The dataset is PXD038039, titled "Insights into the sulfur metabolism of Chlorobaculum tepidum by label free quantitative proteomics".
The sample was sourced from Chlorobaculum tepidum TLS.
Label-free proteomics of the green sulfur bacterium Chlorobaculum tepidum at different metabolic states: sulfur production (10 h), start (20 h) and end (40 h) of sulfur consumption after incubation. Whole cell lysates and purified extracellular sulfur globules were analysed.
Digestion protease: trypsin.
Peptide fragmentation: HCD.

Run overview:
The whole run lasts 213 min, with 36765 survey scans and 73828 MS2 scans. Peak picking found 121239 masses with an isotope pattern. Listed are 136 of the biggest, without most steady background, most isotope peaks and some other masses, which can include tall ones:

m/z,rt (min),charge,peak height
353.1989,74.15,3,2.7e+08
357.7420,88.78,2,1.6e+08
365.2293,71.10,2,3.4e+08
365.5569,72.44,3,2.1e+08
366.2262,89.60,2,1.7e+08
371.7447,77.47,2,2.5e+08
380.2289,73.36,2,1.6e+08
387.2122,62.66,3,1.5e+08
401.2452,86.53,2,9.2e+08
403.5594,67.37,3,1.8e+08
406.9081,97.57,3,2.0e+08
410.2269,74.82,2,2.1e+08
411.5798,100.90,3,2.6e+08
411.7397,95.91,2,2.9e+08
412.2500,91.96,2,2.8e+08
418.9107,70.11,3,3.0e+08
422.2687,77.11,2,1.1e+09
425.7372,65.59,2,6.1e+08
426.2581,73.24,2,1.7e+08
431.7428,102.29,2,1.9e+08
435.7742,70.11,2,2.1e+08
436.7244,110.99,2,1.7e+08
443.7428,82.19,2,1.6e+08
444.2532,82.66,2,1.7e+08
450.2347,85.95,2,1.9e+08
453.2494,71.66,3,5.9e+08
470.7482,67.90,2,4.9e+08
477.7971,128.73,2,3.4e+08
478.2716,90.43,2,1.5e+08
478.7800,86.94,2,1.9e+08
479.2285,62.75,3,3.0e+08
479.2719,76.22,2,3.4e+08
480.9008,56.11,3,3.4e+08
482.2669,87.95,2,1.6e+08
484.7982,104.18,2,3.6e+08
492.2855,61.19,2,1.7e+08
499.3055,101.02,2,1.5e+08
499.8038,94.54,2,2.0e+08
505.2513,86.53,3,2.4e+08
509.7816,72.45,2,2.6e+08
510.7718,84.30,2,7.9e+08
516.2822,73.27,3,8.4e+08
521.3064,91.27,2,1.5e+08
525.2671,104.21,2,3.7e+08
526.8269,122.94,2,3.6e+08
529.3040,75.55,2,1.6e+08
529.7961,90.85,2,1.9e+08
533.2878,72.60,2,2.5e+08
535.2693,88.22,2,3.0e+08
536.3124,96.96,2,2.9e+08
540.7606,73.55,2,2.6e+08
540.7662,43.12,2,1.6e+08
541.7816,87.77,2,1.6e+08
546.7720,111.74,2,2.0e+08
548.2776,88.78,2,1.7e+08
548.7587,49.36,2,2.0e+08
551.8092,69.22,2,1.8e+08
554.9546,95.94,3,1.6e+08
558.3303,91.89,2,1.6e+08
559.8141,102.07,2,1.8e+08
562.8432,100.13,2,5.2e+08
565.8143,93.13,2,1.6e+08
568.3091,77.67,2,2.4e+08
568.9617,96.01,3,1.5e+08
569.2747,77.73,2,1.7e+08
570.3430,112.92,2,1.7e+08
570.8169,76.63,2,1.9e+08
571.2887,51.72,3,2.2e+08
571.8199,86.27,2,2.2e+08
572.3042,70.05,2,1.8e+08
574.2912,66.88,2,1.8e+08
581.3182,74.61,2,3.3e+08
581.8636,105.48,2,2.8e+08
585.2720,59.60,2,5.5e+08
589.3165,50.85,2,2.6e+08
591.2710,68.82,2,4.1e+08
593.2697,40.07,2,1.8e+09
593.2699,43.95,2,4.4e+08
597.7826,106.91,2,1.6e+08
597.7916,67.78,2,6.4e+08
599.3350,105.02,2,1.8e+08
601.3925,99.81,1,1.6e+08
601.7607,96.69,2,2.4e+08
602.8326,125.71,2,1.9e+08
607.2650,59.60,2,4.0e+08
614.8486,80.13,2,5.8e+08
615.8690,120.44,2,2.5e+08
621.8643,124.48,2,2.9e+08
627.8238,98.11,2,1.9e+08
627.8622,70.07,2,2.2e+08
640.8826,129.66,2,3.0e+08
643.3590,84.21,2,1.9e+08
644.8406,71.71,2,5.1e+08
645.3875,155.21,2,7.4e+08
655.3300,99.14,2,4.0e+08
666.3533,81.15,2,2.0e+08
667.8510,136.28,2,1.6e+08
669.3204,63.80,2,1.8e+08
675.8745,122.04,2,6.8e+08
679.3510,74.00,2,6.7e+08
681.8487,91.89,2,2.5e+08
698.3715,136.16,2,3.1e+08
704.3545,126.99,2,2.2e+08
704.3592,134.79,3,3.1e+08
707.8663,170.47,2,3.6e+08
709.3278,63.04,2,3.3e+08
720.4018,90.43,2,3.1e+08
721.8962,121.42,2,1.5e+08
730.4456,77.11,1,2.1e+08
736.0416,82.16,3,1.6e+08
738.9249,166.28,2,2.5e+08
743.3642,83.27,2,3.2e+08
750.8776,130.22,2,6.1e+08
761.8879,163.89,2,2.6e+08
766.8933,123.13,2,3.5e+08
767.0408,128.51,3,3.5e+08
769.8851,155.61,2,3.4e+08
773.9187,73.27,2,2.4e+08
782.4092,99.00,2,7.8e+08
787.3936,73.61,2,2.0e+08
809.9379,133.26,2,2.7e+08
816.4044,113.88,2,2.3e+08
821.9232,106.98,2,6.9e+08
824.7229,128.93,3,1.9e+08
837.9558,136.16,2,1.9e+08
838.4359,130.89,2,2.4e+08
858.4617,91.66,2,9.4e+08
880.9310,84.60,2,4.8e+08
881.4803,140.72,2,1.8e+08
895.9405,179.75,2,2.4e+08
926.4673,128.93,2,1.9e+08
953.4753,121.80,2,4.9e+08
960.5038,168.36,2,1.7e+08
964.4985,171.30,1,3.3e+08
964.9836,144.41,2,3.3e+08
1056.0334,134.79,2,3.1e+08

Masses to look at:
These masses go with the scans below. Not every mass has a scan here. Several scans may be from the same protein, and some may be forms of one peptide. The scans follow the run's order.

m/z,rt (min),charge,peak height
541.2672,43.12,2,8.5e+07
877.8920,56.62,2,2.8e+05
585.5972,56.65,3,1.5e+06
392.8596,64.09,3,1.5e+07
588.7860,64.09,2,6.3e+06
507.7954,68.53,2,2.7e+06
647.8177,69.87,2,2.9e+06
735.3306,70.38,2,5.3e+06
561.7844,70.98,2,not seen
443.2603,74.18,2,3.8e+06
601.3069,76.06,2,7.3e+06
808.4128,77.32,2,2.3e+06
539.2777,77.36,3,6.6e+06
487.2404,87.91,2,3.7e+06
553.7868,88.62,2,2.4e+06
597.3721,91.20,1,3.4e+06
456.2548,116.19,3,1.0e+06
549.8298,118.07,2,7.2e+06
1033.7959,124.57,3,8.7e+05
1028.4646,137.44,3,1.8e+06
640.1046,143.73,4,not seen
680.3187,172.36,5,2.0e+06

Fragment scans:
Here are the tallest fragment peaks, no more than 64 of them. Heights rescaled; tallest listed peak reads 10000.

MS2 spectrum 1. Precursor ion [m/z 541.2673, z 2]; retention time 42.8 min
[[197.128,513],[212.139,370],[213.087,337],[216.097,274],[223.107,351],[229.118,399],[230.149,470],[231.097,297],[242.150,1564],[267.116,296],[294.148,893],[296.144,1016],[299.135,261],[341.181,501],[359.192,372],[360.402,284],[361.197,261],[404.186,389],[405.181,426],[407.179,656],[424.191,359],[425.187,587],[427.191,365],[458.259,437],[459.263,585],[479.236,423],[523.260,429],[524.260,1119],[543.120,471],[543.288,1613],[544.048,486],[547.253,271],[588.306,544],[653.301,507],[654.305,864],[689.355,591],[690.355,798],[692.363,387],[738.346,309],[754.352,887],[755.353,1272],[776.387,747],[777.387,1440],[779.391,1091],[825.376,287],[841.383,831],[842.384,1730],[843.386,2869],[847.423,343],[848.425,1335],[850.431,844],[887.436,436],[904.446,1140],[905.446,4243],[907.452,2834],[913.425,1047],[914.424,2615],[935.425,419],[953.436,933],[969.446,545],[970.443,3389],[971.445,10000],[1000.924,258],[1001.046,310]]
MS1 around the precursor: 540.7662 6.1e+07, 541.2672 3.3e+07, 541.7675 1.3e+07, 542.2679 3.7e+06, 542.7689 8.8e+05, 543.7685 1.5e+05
Sequence: unknown

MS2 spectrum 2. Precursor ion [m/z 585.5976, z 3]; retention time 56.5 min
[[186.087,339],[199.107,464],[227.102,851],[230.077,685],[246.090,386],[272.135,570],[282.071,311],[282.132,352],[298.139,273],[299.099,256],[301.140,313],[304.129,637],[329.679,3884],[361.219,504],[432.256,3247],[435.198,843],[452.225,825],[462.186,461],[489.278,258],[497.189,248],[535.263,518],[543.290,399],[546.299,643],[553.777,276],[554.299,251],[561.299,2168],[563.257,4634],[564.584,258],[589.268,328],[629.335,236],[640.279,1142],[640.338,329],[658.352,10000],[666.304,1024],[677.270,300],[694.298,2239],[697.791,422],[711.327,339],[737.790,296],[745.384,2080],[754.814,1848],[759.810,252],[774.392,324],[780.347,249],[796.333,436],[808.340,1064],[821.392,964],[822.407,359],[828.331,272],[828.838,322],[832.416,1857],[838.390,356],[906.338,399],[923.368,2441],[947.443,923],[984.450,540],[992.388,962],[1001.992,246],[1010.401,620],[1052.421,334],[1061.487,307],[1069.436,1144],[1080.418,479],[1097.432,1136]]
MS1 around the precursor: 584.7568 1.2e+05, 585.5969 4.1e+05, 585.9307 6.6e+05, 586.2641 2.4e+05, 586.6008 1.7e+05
Sequence: RDYQMNDSSPEASVR, probability 99%
Source protein: Sel1 repeat family protein (CT0958, Q8KDT6)
Ions assigned: y3 361.219, y4 432.256, y5 561.299, y6 658.352, y6^2 329.679, y7 745.384, y8 832.416, y9 947.443, y10 1061.487, b2 272.135, b3 435.198, b4 563.257, b4^2 282.132, b5 694.298, b6 808.340, b7 923.368, b7^2 462.186, b8 1010.401, b9 1097.432, b12^2 697.791, y5-H2O 543.290, y6-H2O 640.338, b5-NH3 677.270, b7-NH3 906.338, b8-H2O 992.388, b8-NH3^2 497.189, a4 535.263, a5 666.304, a6 780.347, a9 1069.436, int. PE-CO 199.107, int. PE 227.102, int. ND 230.077, int. MN 246.090, int. PEA 298.139

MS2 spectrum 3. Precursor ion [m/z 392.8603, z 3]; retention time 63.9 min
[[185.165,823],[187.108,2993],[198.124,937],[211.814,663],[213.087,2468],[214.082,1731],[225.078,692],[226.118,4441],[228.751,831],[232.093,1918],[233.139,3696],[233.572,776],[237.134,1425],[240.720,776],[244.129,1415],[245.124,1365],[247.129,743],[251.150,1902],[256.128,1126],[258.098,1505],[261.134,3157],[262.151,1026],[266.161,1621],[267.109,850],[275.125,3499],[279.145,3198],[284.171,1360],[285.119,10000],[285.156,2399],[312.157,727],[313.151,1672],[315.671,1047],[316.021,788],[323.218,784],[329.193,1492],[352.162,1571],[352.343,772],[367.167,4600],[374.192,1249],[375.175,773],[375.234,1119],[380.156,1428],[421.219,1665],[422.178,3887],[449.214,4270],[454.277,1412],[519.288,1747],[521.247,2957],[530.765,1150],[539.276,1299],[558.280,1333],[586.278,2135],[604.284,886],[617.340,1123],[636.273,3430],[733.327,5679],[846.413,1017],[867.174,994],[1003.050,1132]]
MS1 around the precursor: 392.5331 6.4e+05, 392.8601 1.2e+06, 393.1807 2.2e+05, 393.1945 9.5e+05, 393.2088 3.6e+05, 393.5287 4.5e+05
Sequence: SGSVLPDVHHE, probability 99%
Source protein: Sel1 repeat family protein (CT0958, Q8KDT6)
Ions assigned: y2 285.119, y3 422.178, y4 521.247, y5 636.273, y6 733.327, y6^2 367.167, y7 846.413, b3 232.093, y2-H2O 267.109, b3-H2O 214.082, b4-H2O 313.151, int. GSV-H2O 226.118, int. GSV 244.129, int. PDV 312.157, int. DVH 352.162, int. VHH 374.192, int. PDVH 449.214

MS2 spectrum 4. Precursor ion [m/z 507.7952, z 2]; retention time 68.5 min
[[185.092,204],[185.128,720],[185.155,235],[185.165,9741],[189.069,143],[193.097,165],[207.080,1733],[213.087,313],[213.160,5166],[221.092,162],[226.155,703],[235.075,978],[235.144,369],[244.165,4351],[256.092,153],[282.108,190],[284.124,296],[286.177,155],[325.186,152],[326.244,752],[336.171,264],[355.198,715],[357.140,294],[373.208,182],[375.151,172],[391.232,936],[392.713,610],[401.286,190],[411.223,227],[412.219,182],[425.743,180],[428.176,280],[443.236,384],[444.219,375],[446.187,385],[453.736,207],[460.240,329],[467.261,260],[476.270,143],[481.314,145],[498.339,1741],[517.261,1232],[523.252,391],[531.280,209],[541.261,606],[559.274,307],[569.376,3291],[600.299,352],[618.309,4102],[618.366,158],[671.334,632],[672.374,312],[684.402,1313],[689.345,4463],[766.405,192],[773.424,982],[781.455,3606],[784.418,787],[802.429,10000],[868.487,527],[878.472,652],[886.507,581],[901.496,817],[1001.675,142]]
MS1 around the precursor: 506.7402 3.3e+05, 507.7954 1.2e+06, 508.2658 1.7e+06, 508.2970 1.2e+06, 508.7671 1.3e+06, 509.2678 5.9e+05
Sequence: LVLATGSEPK, probability 99%
Source protein: NADH oxidase, putative (CT2078, Q8KAS7)
Ions assigned: y2 244.165, y3 373.208, y4 460.240, y5 517.261, y6 618.309, y7 689.345, y8 802.429, y9 901.496, b2 213.160, b3 326.244, y2-H2O 226.155, y3-H2O 355.198, y6-H2O 600.299, y7-H2O 671.334, y7-H2O^2 336.171, y8-H2O 784.418, y8-H2O^2 392.713, a2 185.165, int. LA 185.128, int. LAT 286.177, int. TGSE 375.151
Probable co-eluting peptide: M[Oxidation]SPDAPIIR/2 at m/z 508.27, with b2 235.075, y3 401.286, y4 498.339, y5 569.376, y6 684.402, y7 781.455, y8 868.487

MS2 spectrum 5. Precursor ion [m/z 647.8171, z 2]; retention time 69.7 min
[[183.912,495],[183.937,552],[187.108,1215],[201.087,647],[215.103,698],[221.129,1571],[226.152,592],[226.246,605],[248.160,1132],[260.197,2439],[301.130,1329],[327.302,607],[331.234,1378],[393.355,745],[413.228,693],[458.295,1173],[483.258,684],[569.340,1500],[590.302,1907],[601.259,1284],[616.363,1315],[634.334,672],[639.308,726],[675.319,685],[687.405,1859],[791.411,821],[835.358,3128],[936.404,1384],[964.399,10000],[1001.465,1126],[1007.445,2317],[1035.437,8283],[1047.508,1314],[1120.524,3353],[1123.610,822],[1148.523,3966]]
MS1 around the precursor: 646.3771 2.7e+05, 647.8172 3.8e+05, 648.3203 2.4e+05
Sequence: DVDRDYAEALK, probability 99%
Source protein: Sel1 repeat family protein (CT0958, Q8KDT6)
Ions assigned: y2 260.197, y3 331.234, y8^2 483.258, y10^2 590.302, b2 215.103, b5 601.259, b5^2 301.130, b7 835.358, b8 964.399, b9 1035.437, b10 1148.523, a2 187.108, a8 936.404, a9 1007.445, a10 1120.524, parent-NH3^2 639.308, int. AE 201.087

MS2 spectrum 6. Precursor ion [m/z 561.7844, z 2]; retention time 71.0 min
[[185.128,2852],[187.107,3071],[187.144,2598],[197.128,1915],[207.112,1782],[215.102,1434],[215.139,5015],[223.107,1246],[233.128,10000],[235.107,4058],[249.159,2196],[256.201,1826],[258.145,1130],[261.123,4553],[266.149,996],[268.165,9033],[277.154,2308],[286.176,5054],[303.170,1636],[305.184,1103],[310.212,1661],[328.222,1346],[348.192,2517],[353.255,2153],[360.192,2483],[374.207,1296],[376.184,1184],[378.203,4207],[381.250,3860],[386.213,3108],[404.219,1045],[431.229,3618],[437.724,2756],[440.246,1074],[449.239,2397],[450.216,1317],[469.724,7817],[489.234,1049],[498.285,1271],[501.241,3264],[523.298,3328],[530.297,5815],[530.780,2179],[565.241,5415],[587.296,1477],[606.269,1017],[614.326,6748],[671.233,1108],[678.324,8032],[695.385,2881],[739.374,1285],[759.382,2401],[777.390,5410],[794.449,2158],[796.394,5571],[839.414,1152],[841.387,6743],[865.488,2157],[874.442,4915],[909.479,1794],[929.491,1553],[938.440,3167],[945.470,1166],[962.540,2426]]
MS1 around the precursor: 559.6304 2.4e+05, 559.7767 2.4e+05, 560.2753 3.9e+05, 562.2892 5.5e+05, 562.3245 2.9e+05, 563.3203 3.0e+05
Sequence: IAPYIDQM[Oxidation]R, probability 99%
Source protein: 2-C-methyl-D-erythritol 2,4-cyclodiphosphate synthase (ispF, Q8KC25)
Ions assigned: y3 450.216, y4 565.241, y5 678.324, y6 841.387, y7 938.440, y7^2 469.724, b2 185.128, y3-CH4SO 386.213, y4-CH4SO 501.241, y5-CH4SO 614.326, y6-CH4SO 777.390, y7-CH4SO 874.442, y7-CH4SO^2 437.724

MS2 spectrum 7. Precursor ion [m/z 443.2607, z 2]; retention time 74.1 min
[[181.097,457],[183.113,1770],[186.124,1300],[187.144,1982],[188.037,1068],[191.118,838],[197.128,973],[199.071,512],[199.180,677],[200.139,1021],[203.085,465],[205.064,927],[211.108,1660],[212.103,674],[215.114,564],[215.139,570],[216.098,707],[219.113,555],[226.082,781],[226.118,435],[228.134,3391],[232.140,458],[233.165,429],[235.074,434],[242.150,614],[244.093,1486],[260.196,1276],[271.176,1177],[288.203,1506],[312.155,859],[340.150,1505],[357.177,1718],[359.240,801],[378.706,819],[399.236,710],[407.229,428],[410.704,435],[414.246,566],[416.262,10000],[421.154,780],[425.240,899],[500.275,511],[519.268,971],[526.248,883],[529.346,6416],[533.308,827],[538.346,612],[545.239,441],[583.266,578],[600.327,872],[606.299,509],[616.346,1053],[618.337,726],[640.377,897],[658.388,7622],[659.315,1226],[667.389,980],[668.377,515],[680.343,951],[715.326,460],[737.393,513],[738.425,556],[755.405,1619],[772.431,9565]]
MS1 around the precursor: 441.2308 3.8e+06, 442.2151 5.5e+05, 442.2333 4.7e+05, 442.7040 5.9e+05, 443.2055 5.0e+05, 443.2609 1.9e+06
Sequence: INELGAIR, probability 99%
Source protein: NADH oxidase, putative (CT2078, Q8KAS7)
Ions assigned: y2 288.203, y3 359.240, y4 416.262, y5 529.346, y6 658.388, y7 772.431, b2 228.134, b3 357.177, y2-NH3 271.176, y4-NH3 399.236, y6-H2O 640.377, y7-NH3 755.405, b2-NH3 211.108, b3-NH3 340.150, a2 200.139, int. NE-CO 216.098, int. NE-H2O 226.082, int. LGA 242.150, int. NE 244.093

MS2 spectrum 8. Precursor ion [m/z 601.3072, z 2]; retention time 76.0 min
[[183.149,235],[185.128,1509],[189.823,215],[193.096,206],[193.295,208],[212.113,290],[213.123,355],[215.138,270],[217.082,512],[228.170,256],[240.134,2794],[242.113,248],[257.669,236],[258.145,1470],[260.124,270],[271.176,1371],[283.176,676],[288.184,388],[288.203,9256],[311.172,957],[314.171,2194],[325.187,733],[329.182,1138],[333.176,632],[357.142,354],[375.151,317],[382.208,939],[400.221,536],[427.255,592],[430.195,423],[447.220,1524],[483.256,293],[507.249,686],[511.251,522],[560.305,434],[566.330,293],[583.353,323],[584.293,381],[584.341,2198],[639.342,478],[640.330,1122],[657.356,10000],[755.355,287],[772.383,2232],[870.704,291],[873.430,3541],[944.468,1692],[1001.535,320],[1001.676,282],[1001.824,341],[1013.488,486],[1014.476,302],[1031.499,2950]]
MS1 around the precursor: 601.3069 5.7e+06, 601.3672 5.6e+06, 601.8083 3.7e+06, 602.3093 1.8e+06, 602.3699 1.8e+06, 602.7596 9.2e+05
Sequence: GLSATDPLNGEK, probability 99%
Source protein: DUF3298 domain-containing protein (CT1080, Q8KDH0)
Ions assigned: y3 333.176, y4 447.220, y5 560.305, y6 657.356, y7 772.383, y8 873.430, y9 944.468, y10 1031.499, b3 258.145, b4 329.182, y4-NH3 430.195, y6-H2O 639.342, y6-NH3 640.330, y7-NH3 755.355, y10-H2O 1013.488, y10-NH3 1014.476, y10-H2O^2 507.249, b3-H2O 240.134, b4-H2O 311.172, int. TD 217.082, int. SAT-H2O 242.113, int. SAT 260.124, int. PLN 325.187, int. SATD 375.151, int. PLNG 382.208, int. PLNGE 511.251

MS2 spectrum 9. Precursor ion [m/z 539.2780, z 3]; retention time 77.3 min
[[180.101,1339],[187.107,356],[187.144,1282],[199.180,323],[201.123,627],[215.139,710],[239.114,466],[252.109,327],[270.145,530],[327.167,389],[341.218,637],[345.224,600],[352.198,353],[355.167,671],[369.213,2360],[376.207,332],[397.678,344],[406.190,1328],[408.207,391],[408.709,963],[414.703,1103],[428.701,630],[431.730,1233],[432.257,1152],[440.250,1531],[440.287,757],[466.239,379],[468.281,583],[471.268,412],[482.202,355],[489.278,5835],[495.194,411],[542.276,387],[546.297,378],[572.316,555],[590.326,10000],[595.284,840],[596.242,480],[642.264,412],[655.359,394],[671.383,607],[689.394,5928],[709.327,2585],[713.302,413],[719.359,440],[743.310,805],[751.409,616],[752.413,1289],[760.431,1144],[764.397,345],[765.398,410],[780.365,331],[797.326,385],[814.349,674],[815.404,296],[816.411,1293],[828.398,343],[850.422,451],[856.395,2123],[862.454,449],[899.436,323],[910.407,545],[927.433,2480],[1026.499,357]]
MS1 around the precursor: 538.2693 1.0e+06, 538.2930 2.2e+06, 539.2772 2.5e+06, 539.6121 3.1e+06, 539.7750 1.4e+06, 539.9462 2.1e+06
Sequence: ITHNENFAVTGSGIR, probability 99%
Source protein: DUF3298 domain-containing protein (CT1080, Q8KDH0)
Ions assigned: y3 345.224, y4 432.257, y5 489.278, y6 590.326, y7 689.394, y8 760.431, b2 215.139, b3 352.198, b4 466.239, b5 595.284, b6 709.327, b6^2 355.167, b7 856.395, b7^2 428.701, b8 927.433, b9 1026.499, y5-H2O 471.268, y6-H2O 572.316, y7-H2O 671.383, b8-NH3 910.407, a2 187.144, a7 828.398, a8 899.436, int. VT 201.123, int. TH 239.114, int. HN 252.109, int. THNE 482.202, int. HNEN 495.194

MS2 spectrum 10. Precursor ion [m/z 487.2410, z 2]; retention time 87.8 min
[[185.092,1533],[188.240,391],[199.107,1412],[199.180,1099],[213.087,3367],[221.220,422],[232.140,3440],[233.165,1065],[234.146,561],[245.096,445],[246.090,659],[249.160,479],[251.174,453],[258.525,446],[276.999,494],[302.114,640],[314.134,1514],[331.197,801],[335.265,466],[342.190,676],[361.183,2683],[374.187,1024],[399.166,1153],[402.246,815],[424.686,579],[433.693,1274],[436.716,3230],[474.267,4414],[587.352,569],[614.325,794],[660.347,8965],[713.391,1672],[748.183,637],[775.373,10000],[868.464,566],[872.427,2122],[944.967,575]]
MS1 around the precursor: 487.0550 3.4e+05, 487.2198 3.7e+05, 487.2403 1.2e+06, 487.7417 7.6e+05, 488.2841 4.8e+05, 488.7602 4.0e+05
Sequence: TPDWLEGR, probability 99%
Source protein: NADH oxidase, putative (CT2078, Q8KAS7)
Ions assigned: y2 232.140, y3 361.183, y4 474.267, y5 660.347, y6 775.373, y7 872.427, y7^2 436.716, b2 199.107, b3 314.134, int. PD-CO 185.092, int. PD 213.087, int. DW 302.114, int. PDW 399.166

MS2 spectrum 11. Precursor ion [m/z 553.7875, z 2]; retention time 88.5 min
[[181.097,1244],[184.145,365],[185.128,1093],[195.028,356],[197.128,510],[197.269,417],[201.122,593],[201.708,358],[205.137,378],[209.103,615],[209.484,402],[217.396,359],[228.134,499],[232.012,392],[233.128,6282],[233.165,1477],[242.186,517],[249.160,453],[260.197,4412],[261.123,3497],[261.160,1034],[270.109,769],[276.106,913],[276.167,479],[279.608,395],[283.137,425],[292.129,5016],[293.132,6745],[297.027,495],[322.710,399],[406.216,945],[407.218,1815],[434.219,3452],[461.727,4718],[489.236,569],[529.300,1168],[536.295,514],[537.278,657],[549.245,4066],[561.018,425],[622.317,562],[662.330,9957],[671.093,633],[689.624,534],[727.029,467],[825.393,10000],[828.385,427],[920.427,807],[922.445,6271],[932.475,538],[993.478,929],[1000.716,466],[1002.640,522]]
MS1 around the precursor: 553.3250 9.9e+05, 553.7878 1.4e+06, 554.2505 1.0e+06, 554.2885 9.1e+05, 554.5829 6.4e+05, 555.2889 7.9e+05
Compared with scan 6, this peptide measures about 15.99 Da lighter. The peaks in common include scan 6's b2. Moved by the same mass: scan 6's y3 to 434.219, y4 to 549.245, y5 to 662.330, y6 to 825.393, y7 to 922.445.
Sequence: IAPYIDQMR, probability 99%
Source protein: 2-C-methyl-D-erythritol 2,4-cyclodiphosphate synthase (ispF, Q8KC25)
Ions assigned: y3 434.219, y4 549.245, y5 662.330, y6 825.393, y7 922.445, y7^2 461.727, y8 993.478, b2 185.128, int. PY-CO 233.128, int. PY 261.123, int. PYID 489.236

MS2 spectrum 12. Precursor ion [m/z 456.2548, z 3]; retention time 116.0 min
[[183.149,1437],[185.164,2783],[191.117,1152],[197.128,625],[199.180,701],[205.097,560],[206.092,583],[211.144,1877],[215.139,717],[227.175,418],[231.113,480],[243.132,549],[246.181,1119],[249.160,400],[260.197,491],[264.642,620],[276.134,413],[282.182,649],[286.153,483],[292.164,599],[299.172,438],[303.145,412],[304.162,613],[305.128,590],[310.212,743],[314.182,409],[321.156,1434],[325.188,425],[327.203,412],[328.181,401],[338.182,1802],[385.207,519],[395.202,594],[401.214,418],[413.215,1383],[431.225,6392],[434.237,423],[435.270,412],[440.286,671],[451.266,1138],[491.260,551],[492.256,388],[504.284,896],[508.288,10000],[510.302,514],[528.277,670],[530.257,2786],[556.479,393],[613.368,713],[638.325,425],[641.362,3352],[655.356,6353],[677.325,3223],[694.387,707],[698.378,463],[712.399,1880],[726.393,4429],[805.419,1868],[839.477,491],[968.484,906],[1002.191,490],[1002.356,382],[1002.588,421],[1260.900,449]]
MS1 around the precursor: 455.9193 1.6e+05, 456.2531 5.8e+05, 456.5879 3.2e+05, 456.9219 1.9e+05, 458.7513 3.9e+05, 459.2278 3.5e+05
Sequence: KSASGPLAFGLYR, probability 99%
Source protein: DUF3298 domain-containing protein (CT1080, Q8KDH0)
Ions assigned: y2 338.182, y3 451.266, y4 508.288, y5 655.356, y5^2 328.181, y6 726.393, y7 839.477, b5 431.225, b6 528.277, b6^2 264.642, b7 641.362, b8 712.399, y2-NH3 321.156, y3-NH3 434.237, y4-NH3 491.260, y5-NH3 638.325, b5-H2O 413.215, b8-H2O 694.387, a7 613.368, int. PL-CO 183.149, int. FG 205.097, int. PL 211.144, int. AFG 276.134, int. PLA 282.182

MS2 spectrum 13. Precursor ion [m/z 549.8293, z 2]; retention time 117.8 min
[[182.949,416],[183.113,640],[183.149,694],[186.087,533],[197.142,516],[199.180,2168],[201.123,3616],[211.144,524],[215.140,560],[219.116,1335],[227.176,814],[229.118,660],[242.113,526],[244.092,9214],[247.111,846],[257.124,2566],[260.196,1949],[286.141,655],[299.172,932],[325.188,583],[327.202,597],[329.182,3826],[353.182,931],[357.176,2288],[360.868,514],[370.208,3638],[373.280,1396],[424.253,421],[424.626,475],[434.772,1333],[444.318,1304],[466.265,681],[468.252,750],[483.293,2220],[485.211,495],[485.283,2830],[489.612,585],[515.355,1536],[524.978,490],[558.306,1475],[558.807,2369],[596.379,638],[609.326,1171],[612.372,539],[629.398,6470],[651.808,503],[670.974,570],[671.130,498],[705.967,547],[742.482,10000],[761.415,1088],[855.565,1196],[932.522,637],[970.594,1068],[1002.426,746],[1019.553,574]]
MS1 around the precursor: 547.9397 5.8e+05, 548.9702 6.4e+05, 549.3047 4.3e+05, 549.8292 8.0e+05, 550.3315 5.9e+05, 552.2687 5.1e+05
Sequence: AGDIINAAILK, probability 99%
Source protein: DUF3298 domain-containing protein (CT1080, Q8KDH0)
Ions assigned: y2 260.196, y3 373.280, y4 444.318, y5 515.355, y6 629.398, y7 742.482, y8 855.565, y9 970.594, b3 244.092, b4 357.176, y6-NH3 612.372, a4 329.182, int. NA 186.087, int. II-CO 199.180, int. DI-CO 201.123, int. II 227.176, int. DI 229.118, int. NAA 257.124, int. GDI 286.141, int. INA 299.172, int. INAA 370.208

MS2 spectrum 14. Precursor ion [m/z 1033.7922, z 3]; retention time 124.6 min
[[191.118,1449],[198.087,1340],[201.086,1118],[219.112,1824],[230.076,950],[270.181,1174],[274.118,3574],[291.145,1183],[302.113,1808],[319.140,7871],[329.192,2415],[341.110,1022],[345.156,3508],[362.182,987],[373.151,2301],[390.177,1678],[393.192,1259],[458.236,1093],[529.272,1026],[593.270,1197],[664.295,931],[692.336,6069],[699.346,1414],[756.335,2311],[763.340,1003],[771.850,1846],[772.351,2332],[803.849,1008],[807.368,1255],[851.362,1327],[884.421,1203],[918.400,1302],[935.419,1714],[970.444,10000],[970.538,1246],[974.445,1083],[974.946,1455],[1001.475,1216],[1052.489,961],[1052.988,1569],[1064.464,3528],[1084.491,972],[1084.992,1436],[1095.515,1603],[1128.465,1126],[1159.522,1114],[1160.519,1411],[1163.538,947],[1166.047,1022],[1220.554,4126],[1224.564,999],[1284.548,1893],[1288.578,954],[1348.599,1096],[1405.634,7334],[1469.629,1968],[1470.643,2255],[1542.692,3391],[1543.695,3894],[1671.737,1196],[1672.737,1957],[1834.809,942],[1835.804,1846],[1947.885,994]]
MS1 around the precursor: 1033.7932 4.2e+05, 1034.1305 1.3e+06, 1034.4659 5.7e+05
Sequence: GNFAAEDNIGVLYEHGQGVEQDYAEAM[Oxidation]R, probability 90%
Source protein: Sel1 repeat family protein (CT0958, Q8KDT6)
Ions assigned: y3 393.192, y5 593.270, y6 756.335, y9 1128.465, y11 1284.548, y13 1469.629, y14^2 803.849, y19^2 1084.491, b3 319.140, b4 390.177, y3-CH4SO 329.192, y4-CH4SO 458.236, y5-CH4SO 529.272, y6-CH4SO 692.336, y8-CH4SO 935.419, y9-CH4SO 1064.464, y10-CH4SO 1163.538, y11-CH4SO 1220.554, y13-CH4SO 1405.634, y14-CH4SO 1542.692, y14-CH4SO^2 771.850, y15-CH4SO 1671.737, y16-CH4SO 1834.809, y17-CH4SO 1947.885, y19-CH4SO^2 1052.489, b3-NH3 302.113, b4-NH3 373.151, b15-NH3^2 807.368, a3 291.145, a4 362.182, int. IGV 270.181, y14-CH4SO^2 isotope 772.351, y19-CH4SO^2 isotope 1052.988, y19^2 isotope 1084.992, y13 isotope 1470.643, y14-CH4SO isotope 1543.695, y15-CH4SO isotope 1672.737, y16-CH4SO isotope 1835.804

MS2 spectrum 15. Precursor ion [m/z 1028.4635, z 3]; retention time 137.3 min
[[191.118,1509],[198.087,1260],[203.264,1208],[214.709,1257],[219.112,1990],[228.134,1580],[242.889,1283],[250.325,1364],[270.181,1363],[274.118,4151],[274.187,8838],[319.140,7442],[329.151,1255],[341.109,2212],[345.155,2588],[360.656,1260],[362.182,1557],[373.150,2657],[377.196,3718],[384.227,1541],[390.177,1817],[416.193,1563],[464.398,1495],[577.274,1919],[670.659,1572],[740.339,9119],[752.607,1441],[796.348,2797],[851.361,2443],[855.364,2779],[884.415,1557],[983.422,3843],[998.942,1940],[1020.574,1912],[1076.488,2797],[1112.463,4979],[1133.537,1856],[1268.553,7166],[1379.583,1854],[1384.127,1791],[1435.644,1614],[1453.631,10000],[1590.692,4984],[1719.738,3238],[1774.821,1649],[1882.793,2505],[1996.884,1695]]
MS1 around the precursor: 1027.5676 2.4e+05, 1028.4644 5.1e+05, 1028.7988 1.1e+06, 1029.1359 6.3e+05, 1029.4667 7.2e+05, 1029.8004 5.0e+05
Compared with scan 14, this peptide measures about 15.99 Da lighter. Recurring here: that scan's b3 and b4. Shifted by that mass: that scan's y3 to 377.196, y5 to 577.274, y6 to 740.339, y9 to 1112.463, y11 to 1268.553.
Sequence: GNFAAEDNIGVLYEHGQGVEQDYAEAMR, probability 99%
Source protein: Sel1 repeat family protein (CT0958, Q8KDT6)
Ions assigned: y3 377.196, y5 577.274, y6 740.339, y7 855.364, y8 983.422, y9 1112.463, y11 1268.553, y13 1453.631, y14 1590.692, y15 1719.738, y16 1882.793, y19^2 1076.488, b3 319.140, b4 390.177, y12-NH3 1379.583, y15-H2O^2 851.361, b4-NH3 373.150, a4 362.182, int. FA-CO 191.118, int. FA 219.112, int. NI 228.134, int. IGV 270.181

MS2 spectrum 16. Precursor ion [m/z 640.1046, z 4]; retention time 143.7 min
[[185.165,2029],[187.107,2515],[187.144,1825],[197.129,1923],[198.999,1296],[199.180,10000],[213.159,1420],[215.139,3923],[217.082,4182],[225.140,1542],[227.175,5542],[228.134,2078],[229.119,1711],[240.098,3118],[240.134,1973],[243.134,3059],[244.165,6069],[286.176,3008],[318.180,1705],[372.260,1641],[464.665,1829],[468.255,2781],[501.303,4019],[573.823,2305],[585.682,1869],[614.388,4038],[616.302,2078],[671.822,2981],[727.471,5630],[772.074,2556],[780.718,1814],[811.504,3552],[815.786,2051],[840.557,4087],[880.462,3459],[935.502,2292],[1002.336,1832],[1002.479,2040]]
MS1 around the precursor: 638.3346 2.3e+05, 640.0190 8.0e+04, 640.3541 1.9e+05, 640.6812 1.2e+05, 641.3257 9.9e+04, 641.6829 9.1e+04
Sequence: LLEQEGYKPVNVDTMLLLEKPK, probability 90%
Source protein: 2-C-methyl-D-erythritol 2,4-cyclodiphosphate synthase (ispF, Q8KC25)
Ions assigned: y2 244.165, y3 372.260, y4 501.303, y5 614.388, y6 727.471, y7 840.557, b2 227.175, a2 199.180

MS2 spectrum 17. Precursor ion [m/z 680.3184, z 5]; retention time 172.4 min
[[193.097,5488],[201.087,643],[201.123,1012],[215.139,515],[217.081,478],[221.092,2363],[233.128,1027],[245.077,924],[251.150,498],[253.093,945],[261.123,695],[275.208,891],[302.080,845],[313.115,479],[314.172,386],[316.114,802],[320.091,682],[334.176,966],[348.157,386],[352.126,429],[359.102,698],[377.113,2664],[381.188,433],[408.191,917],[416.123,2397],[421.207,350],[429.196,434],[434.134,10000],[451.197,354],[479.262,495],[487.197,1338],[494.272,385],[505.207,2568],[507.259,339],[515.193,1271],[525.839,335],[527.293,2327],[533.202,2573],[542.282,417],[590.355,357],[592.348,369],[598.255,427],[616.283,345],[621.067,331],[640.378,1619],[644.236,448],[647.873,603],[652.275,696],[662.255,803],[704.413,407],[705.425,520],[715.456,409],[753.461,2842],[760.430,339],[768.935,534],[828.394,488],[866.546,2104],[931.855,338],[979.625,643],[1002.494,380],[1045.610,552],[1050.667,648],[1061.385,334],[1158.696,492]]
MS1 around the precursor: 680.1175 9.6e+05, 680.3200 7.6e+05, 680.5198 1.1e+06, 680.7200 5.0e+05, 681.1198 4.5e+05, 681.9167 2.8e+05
Sequence: no reliable match

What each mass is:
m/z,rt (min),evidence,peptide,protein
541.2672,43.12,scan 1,unassigned,-
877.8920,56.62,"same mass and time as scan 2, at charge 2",RDYQMNDSSPEASVR,Sel1 repeat family protein (Q8KDT6)
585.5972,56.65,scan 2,RDYQMNDSSPEASVR,Sel1 repeat family protein (Q8KDT6)
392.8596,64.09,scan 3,SGSVLPDVHHE,Sel1 repeat family protein (Q8KDT6)
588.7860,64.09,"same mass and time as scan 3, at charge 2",SGSVLPDVHHE,Sel1 repeat family protein (Q8KDT6)
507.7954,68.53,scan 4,LVLATGSEPK,"NADH oxidase, putative (Q8KAS7)"
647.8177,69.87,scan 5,DVDRDYAEALK,Sel1 repeat family protein (Q8KDT6)
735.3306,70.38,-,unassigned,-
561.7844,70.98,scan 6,IAPYIDQM[Oxidation]R,ispF
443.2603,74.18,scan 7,INELGAIR,"NADH oxidase, putative (Q8KAS7)"
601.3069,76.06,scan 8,GLSATDPLNGEK,DUF3298 domain-containing protein (Q8KDH0)
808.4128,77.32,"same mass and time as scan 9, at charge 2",ITHNENFAVTGSGIR,DUF3298 domain-containing protein (Q8KDH0)
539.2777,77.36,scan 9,ITHNENFAVTGSGIR,DUF3298 domain-containing protein (Q8KDH0)
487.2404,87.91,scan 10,TPDWLEGR,"NADH oxidase, putative (Q8KAS7)"
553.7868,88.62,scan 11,IAPYIDQMR,ispF
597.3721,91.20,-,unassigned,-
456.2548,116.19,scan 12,KSASGPLAFGLYR,DUF3298 domain-containing protein (Q8KDH0)
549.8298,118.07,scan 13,AGDIINAAILK,DUF3298 domain-containing protein (Q8KDH0)
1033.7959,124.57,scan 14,GNFAAEDNIGVLYEHGQGVEQDYAEAM[Oxidation]R,Sel1 repeat family protein (Q8KDT6)
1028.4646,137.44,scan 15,GNFAAEDNIGVLYEHGQGVEQDYAEAMR,Sel1 repeat family protein (Q8KDT6)
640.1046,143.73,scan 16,LLEQEGYKPVNVDTMLLLEKPK,ispF
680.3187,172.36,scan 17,unassigned,-

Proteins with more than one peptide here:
- Scans 2, 3, 5, 14 and 15: 4 peptides of Sel1 repeat family protein (CT0958, Q8KDT6). These scans cover residues 23-37, 62-72, 153-180 and 238-248 of its 248 residues.
- Scans 4, 7 and 10: 3 peptides of NADH oxidase, putative (CT2078, Q8KAS7). These scans cover residues 102-119 and 254-261 of its 452 residues.
- Scans 6, 11 and 16: 2 peptides of 2-C-methyl-D-erythritol 2,4-cyclodiphosphate synthase (ispF, Q8KC25). These scans cover residues 83-113 of its 157 residues.
- Scans 8, 9, 12 and 13: 4 peptides of DUF3298 domain-containing protein (CT1080, Q8KDH0). These scans cover residues 24-36, 61-71, 189-200 and 208-222 of its 262 residues.